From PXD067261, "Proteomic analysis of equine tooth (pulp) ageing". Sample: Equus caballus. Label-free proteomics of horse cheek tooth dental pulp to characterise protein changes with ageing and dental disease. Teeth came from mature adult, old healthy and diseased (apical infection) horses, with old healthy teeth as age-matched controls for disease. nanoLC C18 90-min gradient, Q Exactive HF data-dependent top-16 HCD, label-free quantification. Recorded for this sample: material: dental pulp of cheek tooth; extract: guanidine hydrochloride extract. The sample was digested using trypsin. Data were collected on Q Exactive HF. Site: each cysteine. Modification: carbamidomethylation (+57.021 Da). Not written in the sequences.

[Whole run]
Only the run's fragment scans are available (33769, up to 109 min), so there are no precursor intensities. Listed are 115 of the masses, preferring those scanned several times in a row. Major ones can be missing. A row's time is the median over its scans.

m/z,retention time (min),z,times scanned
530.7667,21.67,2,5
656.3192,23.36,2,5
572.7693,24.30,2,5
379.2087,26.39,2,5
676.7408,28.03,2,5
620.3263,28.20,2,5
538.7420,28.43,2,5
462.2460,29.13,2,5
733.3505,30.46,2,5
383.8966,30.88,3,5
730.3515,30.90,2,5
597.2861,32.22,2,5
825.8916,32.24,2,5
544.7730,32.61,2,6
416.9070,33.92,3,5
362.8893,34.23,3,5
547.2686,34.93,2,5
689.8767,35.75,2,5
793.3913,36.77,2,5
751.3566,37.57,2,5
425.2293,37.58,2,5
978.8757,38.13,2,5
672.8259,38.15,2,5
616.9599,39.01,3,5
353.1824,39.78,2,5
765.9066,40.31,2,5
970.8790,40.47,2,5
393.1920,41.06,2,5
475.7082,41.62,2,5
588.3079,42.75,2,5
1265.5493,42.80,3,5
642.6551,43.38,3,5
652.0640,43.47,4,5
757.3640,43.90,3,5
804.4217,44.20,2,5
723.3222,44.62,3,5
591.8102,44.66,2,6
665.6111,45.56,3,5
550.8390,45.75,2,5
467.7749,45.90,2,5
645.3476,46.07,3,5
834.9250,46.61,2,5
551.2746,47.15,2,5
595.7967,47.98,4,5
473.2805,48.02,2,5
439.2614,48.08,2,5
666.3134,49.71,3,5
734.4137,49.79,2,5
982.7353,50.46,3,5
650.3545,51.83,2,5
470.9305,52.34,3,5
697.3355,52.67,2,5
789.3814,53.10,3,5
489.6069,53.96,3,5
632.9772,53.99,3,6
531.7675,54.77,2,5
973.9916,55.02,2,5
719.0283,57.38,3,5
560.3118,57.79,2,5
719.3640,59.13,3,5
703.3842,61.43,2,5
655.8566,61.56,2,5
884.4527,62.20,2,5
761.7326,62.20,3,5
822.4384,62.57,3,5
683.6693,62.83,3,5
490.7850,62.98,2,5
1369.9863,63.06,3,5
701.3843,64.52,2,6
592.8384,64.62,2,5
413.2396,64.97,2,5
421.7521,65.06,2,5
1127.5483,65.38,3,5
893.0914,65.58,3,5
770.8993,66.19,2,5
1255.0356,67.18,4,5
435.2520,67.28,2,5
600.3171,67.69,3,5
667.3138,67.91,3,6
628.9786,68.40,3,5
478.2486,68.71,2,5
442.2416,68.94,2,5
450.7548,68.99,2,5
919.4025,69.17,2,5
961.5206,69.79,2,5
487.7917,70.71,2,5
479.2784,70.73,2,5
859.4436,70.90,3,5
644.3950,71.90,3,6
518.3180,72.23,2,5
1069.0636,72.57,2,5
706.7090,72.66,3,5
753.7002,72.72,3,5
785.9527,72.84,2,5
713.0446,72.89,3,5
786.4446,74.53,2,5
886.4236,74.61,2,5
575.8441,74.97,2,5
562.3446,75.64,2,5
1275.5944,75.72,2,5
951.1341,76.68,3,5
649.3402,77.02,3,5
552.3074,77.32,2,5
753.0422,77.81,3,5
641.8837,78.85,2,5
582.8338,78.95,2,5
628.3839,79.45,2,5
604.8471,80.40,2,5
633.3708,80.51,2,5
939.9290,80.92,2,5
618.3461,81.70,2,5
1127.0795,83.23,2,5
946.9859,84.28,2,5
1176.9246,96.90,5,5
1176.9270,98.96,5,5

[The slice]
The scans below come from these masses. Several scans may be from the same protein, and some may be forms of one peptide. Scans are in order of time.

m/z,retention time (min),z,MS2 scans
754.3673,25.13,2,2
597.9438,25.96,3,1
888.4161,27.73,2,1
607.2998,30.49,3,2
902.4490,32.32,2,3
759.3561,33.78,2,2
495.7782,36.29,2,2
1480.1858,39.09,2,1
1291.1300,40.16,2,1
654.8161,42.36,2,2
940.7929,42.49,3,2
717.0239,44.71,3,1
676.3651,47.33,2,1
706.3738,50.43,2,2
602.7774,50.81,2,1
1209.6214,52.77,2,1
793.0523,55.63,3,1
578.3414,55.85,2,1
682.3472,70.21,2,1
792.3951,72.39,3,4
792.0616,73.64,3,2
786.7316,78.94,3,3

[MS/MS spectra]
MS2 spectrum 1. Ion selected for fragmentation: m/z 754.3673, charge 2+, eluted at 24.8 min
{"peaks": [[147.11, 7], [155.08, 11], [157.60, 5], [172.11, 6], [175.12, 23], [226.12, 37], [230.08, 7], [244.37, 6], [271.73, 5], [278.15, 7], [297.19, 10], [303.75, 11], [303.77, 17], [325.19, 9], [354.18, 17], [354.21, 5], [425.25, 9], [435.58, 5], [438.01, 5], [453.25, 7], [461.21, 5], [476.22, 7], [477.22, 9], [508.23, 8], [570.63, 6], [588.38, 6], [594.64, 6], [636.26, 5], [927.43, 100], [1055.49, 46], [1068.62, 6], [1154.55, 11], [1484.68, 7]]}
Ranking: {"GAPGAVGAP[+15.9949]GPAGANGDR": 0.35}
Peak annotations: int PG (155.08), y1 (175.12), b3 (226.12), int PGAV (325.19), b5 (354.18), a6 (425.25), b6 (453.25), y4 (461.21), y10 (927.43), y12 (1055.49), y13 (1154.55)

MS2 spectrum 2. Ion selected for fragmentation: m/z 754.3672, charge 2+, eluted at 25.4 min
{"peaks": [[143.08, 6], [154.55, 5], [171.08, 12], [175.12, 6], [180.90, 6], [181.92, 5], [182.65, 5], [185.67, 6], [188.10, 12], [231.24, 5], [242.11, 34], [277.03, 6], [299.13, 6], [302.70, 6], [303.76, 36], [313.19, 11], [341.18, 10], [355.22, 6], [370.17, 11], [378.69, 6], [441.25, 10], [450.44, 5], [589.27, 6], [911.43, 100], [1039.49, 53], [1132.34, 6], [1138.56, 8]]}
Ranking: {"GAP[+15.9949]GAVGAPGPAGANGDR": 0.35}
Peak annotations: int P[+15.9949]G-28 (143.08), int P[+15.9949]G (171.08), y1 (175.12), b3 (242.11), b4 (299.13), int P[+15.9949]GAV (341.18), b5 (370.17), y6 (589.27), y10 (911.43), y12 (1039.49), y13 (1138.56)

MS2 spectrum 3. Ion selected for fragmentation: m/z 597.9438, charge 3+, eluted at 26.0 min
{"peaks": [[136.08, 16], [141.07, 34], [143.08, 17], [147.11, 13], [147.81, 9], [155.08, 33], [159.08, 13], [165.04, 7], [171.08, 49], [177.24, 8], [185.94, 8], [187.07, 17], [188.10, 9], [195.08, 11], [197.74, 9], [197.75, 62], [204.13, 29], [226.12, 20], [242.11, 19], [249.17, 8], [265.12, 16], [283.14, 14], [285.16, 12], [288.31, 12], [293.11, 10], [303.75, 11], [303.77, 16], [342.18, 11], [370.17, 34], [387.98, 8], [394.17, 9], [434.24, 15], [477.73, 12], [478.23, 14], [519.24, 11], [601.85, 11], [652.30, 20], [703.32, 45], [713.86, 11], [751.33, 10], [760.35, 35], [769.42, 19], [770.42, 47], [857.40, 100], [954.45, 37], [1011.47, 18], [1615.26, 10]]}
Ranking: {"GEP[+15.9949]GAAGPQGPPGPSGEEGK": 0.25, "GEPGAAGP[+15.9949]QGPPGPSGEEGK": 0.15}
Localization is not certain.
Peak annotations (first sequence): y1 (147.11), a2 (159.08), b2 (187.07), y2 (204.13), int AGP (226.12), int P[+15.9949]GA (242.11), int GPQ (283.14), int P[+15.9949]GAAG (370.17), y10^2+ (477.73), y5 (519.24), y7 (703.32), y8 (760.35), y9 (857.40), y10 (954.45), y11 (1011.47)

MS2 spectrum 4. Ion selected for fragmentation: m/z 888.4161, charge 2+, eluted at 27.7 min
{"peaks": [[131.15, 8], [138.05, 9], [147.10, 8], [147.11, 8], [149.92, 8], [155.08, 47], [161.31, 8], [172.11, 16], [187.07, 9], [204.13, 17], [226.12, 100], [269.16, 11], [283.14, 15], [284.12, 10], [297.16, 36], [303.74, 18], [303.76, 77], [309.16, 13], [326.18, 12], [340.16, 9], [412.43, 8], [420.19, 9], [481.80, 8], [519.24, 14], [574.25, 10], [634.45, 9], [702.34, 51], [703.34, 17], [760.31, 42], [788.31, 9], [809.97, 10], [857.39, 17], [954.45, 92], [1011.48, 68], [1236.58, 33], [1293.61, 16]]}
Ranking: {"GEPGAAGPQGPPGPSGEEGK": 0.99}
Peak annotations: y1 (147.11), b2 (187.07), y2 (204.13), int PGA (226.12), int GPQ (283.14), b3 (284.12), int PGAA (297.16), int GPPG (309.16), int GPQG (340.16), y5 (519.24), y7 (703.34), y9 (857.39), y10 (954.45), y11 (1011.48), y13 (1236.58), y14 (1293.61)

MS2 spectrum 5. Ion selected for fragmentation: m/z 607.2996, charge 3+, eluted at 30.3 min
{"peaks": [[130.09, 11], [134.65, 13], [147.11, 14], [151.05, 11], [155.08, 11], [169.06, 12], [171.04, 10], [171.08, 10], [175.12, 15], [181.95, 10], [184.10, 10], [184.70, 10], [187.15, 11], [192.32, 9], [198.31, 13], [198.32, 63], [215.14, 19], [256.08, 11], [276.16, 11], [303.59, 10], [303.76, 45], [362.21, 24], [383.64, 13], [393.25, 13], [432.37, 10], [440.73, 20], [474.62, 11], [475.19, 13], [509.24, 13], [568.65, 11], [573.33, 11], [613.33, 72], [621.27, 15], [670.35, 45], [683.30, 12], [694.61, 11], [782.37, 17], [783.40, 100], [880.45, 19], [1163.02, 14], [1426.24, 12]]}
Ranking: {"TGP[+15.9949]P[+15.9949]GPSGISGPP[+15.9949]GPP[+15.9949]GAAGK": 0.20, "TGPP[+15.9949]GP[+15.9949]SGISGPP[+15.9949]GPP[+15.9949]GAAGK": 0.20}
Localization is not certain.
Peak annotations (first sequence): y1-17 (130.09), y1 (147.11), y10^2+ (440.73), int P[+15.9949]GPP[+15.9949]GA (509.24), y7 (613.33), y8 (670.35), b8 (683.30), y9 (783.40), y10 (880.45)

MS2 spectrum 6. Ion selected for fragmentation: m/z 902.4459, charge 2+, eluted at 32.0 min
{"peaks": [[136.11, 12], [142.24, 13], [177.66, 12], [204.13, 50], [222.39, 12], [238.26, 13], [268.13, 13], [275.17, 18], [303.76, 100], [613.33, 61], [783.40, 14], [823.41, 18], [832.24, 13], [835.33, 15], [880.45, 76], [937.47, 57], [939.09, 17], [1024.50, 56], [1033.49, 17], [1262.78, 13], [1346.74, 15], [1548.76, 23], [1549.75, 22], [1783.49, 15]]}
Ranking: {"TGPP[+15.9949]GPSGISGPP[+15.9949]GPP[+15.9949]GAAGK": 0.35}
Peak annotations: y2 (204.13), int GPP[+15.9949] (268.13), y3 (275.17), y7 (613.33), y9 (783.40), y19^2+ (823.41), y10 (880.45), y11 (937.47), y12 (1024.50), y18 (1548.76)

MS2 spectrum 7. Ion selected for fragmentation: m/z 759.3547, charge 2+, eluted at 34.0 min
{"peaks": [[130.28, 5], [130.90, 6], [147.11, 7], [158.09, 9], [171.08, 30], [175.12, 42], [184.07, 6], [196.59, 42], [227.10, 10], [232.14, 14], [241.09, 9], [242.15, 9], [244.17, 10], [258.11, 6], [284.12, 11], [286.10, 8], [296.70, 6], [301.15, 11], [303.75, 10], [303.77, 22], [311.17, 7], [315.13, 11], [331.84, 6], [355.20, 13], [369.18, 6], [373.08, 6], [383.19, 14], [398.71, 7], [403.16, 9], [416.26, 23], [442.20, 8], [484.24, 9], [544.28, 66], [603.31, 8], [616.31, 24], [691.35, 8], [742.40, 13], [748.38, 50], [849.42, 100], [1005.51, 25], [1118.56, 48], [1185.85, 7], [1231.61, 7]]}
Ranking: {"GDGGP[+15.9949]P[+15.9949]GVTGFP[+15.9949]GAAGR": 0.75}
Peak annotations: y1-17 (158.09), int GP[+15.9949] (171.08), y1 (175.12), int P[+15.9949]P[+15.9949] (227.10), y2 (232.14), int GP[+15.9949]P[+15.9949] (284.12), int P[+15.9949]P[+15.9949]GV (383.19), int P[+15.9949]P[+15.9949]GVT (484.24), y6 (544.28), y13^2+ (616.31), y7 (691.35), y8 (748.38), y9 (849.42), y11 (1005.51), y12 (1118.56), y13 (1231.61)

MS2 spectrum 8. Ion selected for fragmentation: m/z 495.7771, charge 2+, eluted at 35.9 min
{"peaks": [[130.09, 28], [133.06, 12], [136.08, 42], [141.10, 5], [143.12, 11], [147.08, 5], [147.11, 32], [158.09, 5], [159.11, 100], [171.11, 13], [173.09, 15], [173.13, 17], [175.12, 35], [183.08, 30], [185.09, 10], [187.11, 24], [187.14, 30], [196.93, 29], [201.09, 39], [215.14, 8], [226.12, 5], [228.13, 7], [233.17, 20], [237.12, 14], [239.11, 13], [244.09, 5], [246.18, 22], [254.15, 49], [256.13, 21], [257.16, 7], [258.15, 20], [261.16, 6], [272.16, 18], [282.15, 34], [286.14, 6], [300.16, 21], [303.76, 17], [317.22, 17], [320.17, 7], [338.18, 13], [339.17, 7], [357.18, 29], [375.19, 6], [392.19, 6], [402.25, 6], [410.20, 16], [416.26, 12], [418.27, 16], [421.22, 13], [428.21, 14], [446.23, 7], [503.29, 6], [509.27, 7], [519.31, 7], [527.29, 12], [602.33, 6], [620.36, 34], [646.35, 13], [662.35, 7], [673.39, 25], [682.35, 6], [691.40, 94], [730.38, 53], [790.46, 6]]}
Ranking: {"[+42.0106]-ASVATTTAVK": 0.99}
Peak annotations: y1-17 (130.09), y1 (147.11), a2 (173.09), b2-18 (183.08), b2 (201.09), y2 (246.18), int SVA (258.15), a3 (272.16), b3-18 (282.15), b3 (300.16), y3 (317.22), int ATTT (375.19), y4 (418.27), y5 (519.31), y6 (620.36), y7-18 (673.39), y7 (691.40), y8 (790.46)

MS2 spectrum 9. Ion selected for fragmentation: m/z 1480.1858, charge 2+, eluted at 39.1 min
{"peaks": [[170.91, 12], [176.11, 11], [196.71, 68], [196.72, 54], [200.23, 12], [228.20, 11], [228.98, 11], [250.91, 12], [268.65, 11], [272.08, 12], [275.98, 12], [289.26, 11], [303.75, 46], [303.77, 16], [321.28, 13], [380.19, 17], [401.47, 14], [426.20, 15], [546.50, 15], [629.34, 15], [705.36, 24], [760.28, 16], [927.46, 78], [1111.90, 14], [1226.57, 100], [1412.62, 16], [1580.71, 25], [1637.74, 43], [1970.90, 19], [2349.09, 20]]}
Ranking: not identified

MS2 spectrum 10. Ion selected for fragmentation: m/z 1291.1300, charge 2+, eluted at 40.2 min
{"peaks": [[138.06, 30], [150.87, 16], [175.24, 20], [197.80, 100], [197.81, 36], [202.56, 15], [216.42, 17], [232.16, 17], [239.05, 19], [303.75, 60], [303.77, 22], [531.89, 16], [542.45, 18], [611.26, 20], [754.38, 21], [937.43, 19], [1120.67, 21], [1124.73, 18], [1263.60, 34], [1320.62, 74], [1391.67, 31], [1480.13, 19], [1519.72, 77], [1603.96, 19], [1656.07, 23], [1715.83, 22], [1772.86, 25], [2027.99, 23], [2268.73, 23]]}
Ranking: {"GENGPVGPTGPVGAAGPSGPNGPP[+15.9949]GPAGSR": 0.35}
Peak annotations: y8 (754.38), y14 (1263.60), y15 (1320.62), y16 (1391.67), y18 (1519.72), y20 (1715.83), y21 (1772.86), y24 (2027.99)

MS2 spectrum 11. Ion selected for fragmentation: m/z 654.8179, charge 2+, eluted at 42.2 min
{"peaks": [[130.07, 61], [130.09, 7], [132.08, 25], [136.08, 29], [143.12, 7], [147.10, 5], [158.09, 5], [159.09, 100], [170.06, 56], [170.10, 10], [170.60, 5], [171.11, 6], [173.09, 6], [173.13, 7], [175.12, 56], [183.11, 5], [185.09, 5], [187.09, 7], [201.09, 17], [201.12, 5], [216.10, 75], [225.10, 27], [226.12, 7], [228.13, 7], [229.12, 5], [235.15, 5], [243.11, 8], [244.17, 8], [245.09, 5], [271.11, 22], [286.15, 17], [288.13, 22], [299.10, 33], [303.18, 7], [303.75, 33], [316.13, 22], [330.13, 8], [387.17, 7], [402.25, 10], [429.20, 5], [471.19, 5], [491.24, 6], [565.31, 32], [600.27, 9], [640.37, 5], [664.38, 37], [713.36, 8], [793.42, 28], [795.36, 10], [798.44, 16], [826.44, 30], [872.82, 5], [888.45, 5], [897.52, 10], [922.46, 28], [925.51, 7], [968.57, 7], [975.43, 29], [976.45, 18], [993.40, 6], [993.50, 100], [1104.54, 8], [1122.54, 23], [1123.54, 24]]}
Ranking: {"WEAEEVYVQR": 0.99}
Peak annotations: imm(Y) (136.08), y1-17 (158.09), imm(W) (159.09), int EA-28 (173.09), y1 (175.12), int EA (201.09), int EV-28 (201.12), int VQ (228.13), int EV (229.12), y2-17 (286.15), a2 (288.13), y2 (303.18), b2 (316.13), int EAE (330.13), b3 (387.17), y3 (402.25), int AEEV (429.20), y4 (565.31), y5 (664.38), y6 (793.42), y7 (922.46), y8 (993.50), y9-18 (1104.54), y9 (1122.54), y9 13C (1123.54)

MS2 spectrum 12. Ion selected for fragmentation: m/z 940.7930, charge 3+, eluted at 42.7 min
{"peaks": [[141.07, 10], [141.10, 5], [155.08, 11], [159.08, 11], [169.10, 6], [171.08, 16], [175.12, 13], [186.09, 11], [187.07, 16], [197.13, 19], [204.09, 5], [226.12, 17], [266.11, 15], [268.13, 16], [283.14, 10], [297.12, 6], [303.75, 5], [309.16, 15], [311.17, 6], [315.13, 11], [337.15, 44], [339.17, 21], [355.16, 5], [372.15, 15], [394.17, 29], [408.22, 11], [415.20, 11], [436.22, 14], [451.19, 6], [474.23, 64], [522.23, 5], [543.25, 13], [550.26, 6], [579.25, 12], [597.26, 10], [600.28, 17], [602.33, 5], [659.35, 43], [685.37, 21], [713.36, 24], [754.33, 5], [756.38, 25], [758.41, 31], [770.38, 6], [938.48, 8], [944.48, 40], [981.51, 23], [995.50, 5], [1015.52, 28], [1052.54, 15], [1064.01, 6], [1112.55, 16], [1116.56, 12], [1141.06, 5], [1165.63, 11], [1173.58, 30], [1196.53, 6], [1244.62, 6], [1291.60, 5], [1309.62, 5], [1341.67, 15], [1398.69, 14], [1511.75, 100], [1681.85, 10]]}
Ranking: {"GEQGPAGPP[+15.9949]GFQGLP[+15.9949]GPAGTAGEVGKP[+15.9949]GER": 0.70}
Peak annotations: int PA-28 (141.10), int GP (155.08), a2 (159.08), int PA (169.10), int P[+15.9949]G (171.08), y1 (175.12), int QG (186.09), b2 (187.07), int GPA (226.12), int GPP[+15.9949] (268.13), int QGP (283.14), b3-18 (297.12), b3 (315.13), int AGPP[+15.9949] (339.17), b4 (372.15), int PP[+15.9949]GF (415.20), int PAGPP[+15.9949] (436.22), b5-18 (451.19), y4 (474.23), b6-18 (522.23), int PP[+15.9949]GFQ (543.25), b7-18 (579.25), b7 (597.26), int PP[+15.9949]GFQG (600.28), y5 (602.33), y6 (659.35), y16^2+ (756.38), y7 (758.41), y9 (944.48), y10 (1015.52), y22^2+ (1064.01), y23^2+ (1112.55), y11 (1116.56), y24^2+ (1141.06), y12 (1173.58), b13 (1196.53), y13 (1244.62), b14-18 (1291.60), b14 (1309.62), y14 (1341.67), y15 (1398.69), y16 (1511.75), y18 (1681.85)

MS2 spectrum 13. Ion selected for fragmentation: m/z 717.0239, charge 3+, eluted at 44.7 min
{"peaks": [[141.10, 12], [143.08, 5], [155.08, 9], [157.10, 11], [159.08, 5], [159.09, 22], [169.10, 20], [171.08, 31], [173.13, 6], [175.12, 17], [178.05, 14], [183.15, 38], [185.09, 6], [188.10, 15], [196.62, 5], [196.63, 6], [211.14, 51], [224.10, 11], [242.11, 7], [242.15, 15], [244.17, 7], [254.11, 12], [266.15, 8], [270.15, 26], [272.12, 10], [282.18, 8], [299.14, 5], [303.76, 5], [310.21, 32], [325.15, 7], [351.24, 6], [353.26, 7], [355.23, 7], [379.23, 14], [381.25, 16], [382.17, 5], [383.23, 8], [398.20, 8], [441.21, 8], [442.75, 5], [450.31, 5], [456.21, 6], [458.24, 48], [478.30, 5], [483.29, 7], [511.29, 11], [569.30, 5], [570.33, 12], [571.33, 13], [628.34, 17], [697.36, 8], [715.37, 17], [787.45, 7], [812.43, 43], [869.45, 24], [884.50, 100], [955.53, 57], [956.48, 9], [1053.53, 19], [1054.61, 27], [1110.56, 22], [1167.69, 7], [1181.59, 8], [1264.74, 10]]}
Ranking: {"GEP[+15.9949]GVLGAP[+15.9949]GTAGPSGPSGLPGER": 0.70}
Peak annotations: a2 (159.08), y1 (175.12), int GAP[+15.9949] (242.11), int LGA (242.15), int P[+15.9949]GV (270.15), a3 (272.12), int GAP[+15.9949]G (299.14), int P[+15.9949]GVL (383.23), y8-17^2+ (398.20), y4-17 (441.21), b5 (456.21), y4 (458.24), int P[+15.9949]GVLGA (511.29), b6 (569.30), y6 (628.34), b8 (697.36), y7 (715.37), y8 (812.43), y9 (869.45), y10 (956.48), y11 (1053.53), y12 (1110.56), y13 (1181.59)

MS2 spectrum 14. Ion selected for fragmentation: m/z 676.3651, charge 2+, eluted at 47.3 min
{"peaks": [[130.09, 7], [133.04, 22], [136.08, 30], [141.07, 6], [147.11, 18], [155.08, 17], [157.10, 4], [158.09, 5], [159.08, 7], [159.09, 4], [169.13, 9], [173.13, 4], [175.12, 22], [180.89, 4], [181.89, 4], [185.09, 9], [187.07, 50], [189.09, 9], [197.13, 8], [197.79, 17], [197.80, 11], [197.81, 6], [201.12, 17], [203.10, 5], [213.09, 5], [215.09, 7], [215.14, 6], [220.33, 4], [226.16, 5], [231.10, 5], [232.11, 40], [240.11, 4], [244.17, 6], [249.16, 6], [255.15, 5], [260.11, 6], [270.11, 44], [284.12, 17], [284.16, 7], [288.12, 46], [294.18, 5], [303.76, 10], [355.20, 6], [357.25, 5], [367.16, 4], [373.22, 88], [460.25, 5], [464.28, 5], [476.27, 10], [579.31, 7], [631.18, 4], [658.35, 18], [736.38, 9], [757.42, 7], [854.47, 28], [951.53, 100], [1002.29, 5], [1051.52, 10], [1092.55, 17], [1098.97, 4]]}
Ranking: {"GETLPPVGIDPTR": 0.99}
Peak annotations: int VG (157.10), y1-17 (158.09), a2 (159.08), int PV-28 (169.13), y1 (175.12), int DP-28 (185.09), b2 (187.07), int PV (197.13), int ET-28 (203.10), int DP (213.09), int TL (215.14), int ET (231.10), b3-18 (270.11), b3 (288.12), int PPV (294.18), y3 (373.22), int PPVGI (464.28), y9^2+ (476.27), int PPVGID (579.31), y6 (658.35), y7 (757.42), y8 (854.47), y9 (951.53)

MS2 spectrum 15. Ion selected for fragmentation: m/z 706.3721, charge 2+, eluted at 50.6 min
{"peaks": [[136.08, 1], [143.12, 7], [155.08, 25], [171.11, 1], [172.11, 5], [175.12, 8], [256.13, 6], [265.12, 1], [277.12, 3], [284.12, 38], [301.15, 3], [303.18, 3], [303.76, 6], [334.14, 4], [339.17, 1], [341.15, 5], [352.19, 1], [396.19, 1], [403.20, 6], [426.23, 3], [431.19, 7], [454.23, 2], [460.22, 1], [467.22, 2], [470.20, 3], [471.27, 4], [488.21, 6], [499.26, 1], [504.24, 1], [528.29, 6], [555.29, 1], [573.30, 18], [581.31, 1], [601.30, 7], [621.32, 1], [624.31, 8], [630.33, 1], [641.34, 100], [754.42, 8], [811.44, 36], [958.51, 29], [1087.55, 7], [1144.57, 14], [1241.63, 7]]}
Ranking: {"GLPGEFGLP[+15.9949]GPAGAR": 0.90}
Peak annotations: a2 (143.12), int PG (155.08), b2 (171.11), y1 (175.12), int EF (277.12), int PGE (284.12), y3 (303.18), int GEF (334.14), int P[+15.9949]GPA (339.17), int P[+15.9949]GPAG (396.19), a5 (426.23), int PGEF (431.19), b5 (454.23), int P[+15.9949]GPAGA (467.22), y5 (471.27), int PGEFG (488.21), y6 (528.29), a6 (573.30), b6 (601.30), y13^2+ (621.32), y7-17 (624.31), y7 (641.34), y8 (754.42), y9 (811.44), y10 (958.51), y11 (1087.55), y12 (1144.57), y13 (1241.63)

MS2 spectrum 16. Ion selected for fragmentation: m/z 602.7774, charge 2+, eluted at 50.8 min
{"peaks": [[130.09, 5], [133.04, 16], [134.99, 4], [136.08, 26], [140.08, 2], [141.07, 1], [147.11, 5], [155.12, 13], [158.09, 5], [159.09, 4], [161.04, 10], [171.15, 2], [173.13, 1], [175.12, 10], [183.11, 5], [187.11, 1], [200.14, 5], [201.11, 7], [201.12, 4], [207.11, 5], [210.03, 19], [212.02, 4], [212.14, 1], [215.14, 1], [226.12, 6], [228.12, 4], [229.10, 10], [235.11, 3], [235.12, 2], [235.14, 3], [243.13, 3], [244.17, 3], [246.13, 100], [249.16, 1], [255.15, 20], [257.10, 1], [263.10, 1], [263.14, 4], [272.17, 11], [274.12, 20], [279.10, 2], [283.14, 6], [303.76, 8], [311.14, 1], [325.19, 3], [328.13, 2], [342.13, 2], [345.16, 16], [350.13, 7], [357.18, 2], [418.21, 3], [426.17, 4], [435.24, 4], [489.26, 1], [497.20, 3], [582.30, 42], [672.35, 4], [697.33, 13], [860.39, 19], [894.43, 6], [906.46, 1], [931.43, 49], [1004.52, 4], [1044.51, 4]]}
Ranking: {"CLAYDFYPR": 0.99}
Peak annotations: a1 (133.04), imm(Y) (136.08), y1-17 (158.09), y1 (175.12), int AY-28 (207.11), int AY (235.11), a2 (246.13), y2-17 (255.15), int DF (263.10), y2 (272.17), b2 (274.12), int YD (279.10), y4-17^2+ (283.14), int FY (311.14), b3 (345.16), int AYD (350.13), y3-17 (418.21), int YDF (426.17), y3 (435.24), int AYDF (497.20), y4 (582.30), y5 (697.33), y6 (860.39), y7 (931.43), y8 (1044.51)

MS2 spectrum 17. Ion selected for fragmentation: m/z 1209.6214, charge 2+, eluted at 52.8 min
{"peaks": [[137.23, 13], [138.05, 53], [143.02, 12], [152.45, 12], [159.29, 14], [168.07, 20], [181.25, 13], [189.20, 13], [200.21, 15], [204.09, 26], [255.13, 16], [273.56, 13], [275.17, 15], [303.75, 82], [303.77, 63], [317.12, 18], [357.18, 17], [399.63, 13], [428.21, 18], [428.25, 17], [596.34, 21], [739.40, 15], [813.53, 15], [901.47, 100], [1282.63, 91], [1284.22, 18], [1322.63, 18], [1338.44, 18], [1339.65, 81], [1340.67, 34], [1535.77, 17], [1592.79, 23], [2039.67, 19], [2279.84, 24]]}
Ranking: {"GEVGLP[+15.9949]GLSGPVGPP[+15.9949]GNP[+15.9949]GANGLTGAK": 0.35}
Peak annotations: y3 (275.17), int P[+15.9949]GLSG (428.21), b8 (739.40), y10 (901.47), y14 (1282.63), y15-17 (1322.63), y15 (1339.65), y17 (1535.77), y18 (1592.79)

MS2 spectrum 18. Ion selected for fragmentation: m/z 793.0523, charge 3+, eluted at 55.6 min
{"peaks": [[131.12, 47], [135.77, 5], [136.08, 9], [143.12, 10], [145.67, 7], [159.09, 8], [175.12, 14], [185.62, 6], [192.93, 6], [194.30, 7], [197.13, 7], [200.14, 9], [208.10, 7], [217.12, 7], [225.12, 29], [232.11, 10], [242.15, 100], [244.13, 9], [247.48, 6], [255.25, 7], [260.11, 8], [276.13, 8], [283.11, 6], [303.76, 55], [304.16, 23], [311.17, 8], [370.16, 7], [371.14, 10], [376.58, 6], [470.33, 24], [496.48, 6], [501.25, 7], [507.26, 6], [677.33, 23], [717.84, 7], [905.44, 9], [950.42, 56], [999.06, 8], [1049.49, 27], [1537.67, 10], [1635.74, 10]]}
Ranking: {"LQIQCVVEDDKVGTDMLEER": 0.90}
Peak annotations: y1 (175.12), y3-18^2+ (208.10), b2-17 (225.12), int CV-28 (232.11), b2 (242.15), int DK (244.13), int CV (260.11), y2 (304.16), int IQCV (501.25), y5 (677.33), y8 (950.42), y9 (1049.49), y14 (1635.74)

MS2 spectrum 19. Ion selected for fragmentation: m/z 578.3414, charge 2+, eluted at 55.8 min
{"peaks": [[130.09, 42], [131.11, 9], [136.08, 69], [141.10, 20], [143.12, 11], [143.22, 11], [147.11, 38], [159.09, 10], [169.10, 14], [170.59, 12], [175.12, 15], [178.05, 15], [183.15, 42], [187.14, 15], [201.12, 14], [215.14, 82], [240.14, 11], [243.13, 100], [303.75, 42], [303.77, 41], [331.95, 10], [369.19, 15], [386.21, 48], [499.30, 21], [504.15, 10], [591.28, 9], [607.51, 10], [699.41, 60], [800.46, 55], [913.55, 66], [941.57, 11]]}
Ranking: {"IEITSLLPNR": 0.99}
Peak annotations: y1 (175.12), int SL (201.12), a2 (215.14), b2 (243.13), y3-17 (369.19), y3 (386.21), y4 (499.30), y6 (699.41), y7 (800.46), y8 (913.55)

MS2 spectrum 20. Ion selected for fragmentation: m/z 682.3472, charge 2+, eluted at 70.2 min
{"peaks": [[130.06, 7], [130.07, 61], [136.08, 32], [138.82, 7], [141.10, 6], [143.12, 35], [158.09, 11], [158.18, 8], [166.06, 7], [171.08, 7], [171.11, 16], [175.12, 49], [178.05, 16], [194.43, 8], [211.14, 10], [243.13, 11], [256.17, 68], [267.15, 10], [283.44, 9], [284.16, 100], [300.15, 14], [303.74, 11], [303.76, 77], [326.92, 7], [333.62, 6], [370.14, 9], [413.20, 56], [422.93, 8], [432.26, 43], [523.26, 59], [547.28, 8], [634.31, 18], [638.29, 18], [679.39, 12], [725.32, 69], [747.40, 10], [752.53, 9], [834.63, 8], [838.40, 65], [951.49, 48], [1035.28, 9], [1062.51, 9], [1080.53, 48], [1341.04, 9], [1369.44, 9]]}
Ranking: {"[+42.0106]-AGLELLSDQGYR": 0.99}
Peak annotations: imm(Y) (136.08), int GL-28 (143.12), y1-17 (158.09), b2 (171.08), int GL (171.11), y1 (175.12), int LE (243.13), a3 (256.17), b3 (284.16), int GLE (300.15), b4 (413.20), y4 (523.26), y5 (638.29), y6 (725.32), y7 (838.40), y8 (951.49), y9 (1080.53)

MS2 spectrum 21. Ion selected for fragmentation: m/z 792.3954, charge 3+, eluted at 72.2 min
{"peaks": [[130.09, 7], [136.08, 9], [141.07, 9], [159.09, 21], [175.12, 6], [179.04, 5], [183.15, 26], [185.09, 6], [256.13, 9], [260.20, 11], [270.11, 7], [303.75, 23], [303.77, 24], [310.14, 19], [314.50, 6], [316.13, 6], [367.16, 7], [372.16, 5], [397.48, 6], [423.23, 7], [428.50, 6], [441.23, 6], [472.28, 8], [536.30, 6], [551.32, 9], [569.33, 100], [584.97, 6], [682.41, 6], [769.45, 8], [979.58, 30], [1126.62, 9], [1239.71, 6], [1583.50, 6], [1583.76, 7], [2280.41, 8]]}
Ranking: {"GTEAAGTTMWEIM[+15.9949]PISLPPDLK isolated at M+1": 0.85}
Peak annotations: y1-17 (130.09), b2-18 (141.07), imm(W) (159.09), y2 (260.20), b3-18 (270.11), int PPD (310.14), int WE (316.13), int LPPD (423.23), y4 (472.28), y5-18 (551.32), y5 (569.33), y6 (682.41), y7 (769.45), y9 (979.58), y10 (1126.62), y11 (1239.71)

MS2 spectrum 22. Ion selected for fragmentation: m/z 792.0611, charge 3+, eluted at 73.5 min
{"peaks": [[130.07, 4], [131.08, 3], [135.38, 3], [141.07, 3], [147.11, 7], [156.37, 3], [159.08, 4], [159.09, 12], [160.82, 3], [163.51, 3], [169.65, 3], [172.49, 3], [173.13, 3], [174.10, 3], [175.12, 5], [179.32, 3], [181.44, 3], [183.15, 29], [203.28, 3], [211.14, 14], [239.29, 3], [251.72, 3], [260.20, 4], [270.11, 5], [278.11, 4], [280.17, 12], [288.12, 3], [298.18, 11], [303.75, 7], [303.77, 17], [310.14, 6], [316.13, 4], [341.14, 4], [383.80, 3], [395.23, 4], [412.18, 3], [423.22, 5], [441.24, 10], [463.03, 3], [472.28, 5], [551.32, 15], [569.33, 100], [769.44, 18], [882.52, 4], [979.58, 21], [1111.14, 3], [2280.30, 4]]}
Ranking: {"GTEAAGTTMWEIM[+15.9949]PISLPPDLK": 0.55, "GTEAAGTTM[+15.9949]WEIMPISLPPDLK": 0.35}
Localization is not certain.
Peak annotations (first sequence): a2 (131.08), b2-18 (141.07), y1 (147.11), b2 (159.08), imm(W) (159.09), int PI-28 (183.15), int PI (211.14), y2 (260.20), b3-18 (270.11), int PIS-18 (280.17), b3 (288.12), int PIS (298.18), int PPD (310.14), int WE (316.13), b4-18 (341.14), int SLPP (395.23), b5-18 (412.18), int LPPD (423.22), y4 (472.28), y5-18 (551.32), y5 (569.33), y7 (769.44), y8 (882.52), y9 (979.58)

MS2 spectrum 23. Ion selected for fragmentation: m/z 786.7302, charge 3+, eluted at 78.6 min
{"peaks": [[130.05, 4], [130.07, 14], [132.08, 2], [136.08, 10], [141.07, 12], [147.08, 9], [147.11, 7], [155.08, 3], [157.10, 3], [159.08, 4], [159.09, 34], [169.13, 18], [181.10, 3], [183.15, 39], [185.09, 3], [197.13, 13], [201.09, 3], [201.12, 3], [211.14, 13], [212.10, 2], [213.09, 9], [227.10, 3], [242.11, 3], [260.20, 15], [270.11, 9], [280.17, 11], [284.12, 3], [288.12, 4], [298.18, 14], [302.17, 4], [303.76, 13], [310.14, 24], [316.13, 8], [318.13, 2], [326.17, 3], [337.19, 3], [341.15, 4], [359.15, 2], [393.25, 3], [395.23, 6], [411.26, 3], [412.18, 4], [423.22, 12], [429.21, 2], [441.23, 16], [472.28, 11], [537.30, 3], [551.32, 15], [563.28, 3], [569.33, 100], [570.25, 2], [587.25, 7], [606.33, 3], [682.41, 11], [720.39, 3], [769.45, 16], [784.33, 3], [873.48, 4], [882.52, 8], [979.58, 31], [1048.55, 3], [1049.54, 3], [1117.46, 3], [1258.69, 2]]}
Ranking: {"GTEAAGTTMWEIMPISLPPDLK": 0.99}
Peak annotations: b2-18 (141.07), y1 (147.11), b2 (159.08), imm(W) (159.09), int PI-28 (183.15), int PD-28 (185.09), int EA (201.09), int IS (201.12), int PI (211.14), int PD (213.09), y2 (260.20), b3-18 (270.11), int PIS-18 (280.17), b3 (288.12), int PIS (298.18), int PPD (310.14), int WE (316.13), int MW (318.13), int PDL (326.17), b4-18 (341.15), b4 (359.15), int SLPP (395.23), int PISL (411.26), b5-18 (412.18), int LPPD (423.22), int WEI (429.21), y4 (472.28), y5-18 (551.32), y5 (569.33), b7-18 (570.25), y6 (682.41), y7 (769.45), y8 (882.52), y9 (979.58), b11-18 (1117.46)

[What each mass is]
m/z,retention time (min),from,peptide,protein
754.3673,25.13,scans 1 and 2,GAP[+15.9949]GAVGAPGPAGANGDR (only a guess),"COL1A2, if the peptide is right"
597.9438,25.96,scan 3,GEP[+15.9949]GAAGPQGPPGPSGEEGK (only a guess),"COL1A2, if the peptide is right"
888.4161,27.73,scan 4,GEPGAAGPQGPPGPSGEEGK,COL1A2
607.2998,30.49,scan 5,TGP[+15.9949]P[+15.9949]GPSGISGPP[+15.9949]GPP[+15.9949]GAAGK (only a guess),"COL1A2, if the peptide is right"
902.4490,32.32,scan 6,TGPP[+15.9949]GPSGISGPP[+15.9949]GPP[+15.9949]GAAGK (only a guess),"COL1A2, if the peptide is right"
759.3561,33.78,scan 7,GDGGP[+15.9949]P[+15.9949]GVTGFP[+15.9949]GAAGR (uncertain),"COL1A2, if the peptide is right"
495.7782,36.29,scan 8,[+42.0106]-ASVATTTAVK,S-methyl-5'-thioadenosine phosphorylase (A0A3Q2HNX5)
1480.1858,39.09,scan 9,unknown,-
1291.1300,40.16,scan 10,GENGPVGPTGPVGAAGPSGPNGPP[+15.9949]GPAGSR (only a guess),"COL1A2, if the peptide is right"
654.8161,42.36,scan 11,WEAEEVYVQR,AZGP1
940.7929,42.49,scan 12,GEQGPAGPP[+15.9949]GFQGLP[+15.9949]GPAGTAGEVGKP[+15.9949]GER (uncertain),"COL1A2, if the peptide is right"
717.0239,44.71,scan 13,GEP[+15.9949]GVLGAP[+15.9949]GTAGPSGPSGLPGER (uncertain),"COL1A2, if the peptide is right"
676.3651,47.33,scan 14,GETLPPVGIDPTR,BAAT/Acyl-CoA thioester hydrolase C-terminal domain-containing protein (A0A3Q2HLK6)
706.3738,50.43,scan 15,GLPGEFGLP[+15.9949]GPAGAR,COL1A2
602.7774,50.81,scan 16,CLAYDFYPR,AZGP1
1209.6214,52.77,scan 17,GEVGLP[+15.9949]GLSGPVGPP[+15.9949]GNP[+15.9949]GANGLTGAK (only a guess),"COL1A2, if the peptide is right"
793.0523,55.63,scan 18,LQIQCVVEDDKVGTDMLEER,EEF1B2
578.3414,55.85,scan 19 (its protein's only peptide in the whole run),IEITSLLPNR,NUP43 (rests on one peptide)
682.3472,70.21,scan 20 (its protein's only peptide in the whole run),[+42.0106]-AGLELLSDQGYR,EXOSC4 (rests on one peptide)
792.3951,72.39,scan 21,GTEAAGTTMWEIM[+15.9949]PISLPPDLK isolated at M+1,Alpha-1-antiproteinase 2 (P38029)
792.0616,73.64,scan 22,GTEAAGTTMWEIM[+15.9949]PISLPPDLK (site uncertain),Alpha-1-antiproteinase 2 (P38029)
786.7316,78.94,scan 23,GTEAAGTTMWEIMPISLPPDLK,Alpha-1-antiproteinase 2 (P38029)

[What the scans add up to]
- Scans 4 and 15: 2 peptides of Collagen type I alpha 2 chain (COL1A2, F6RTI8). These scans cover residues 359-378 and 572-586 of its 1364 residues. Scans 1, 2, 3, 5, 6, 7, 10, 12, 13 and 17 may belong here too.
- Scans 11 and 16: 2 peptides of Zinc-alpha-2-glycoprotein (AZGP1, A0A3Q2I8Y6). These scans cover residues 193-202 and 250-258 of its 337 residues.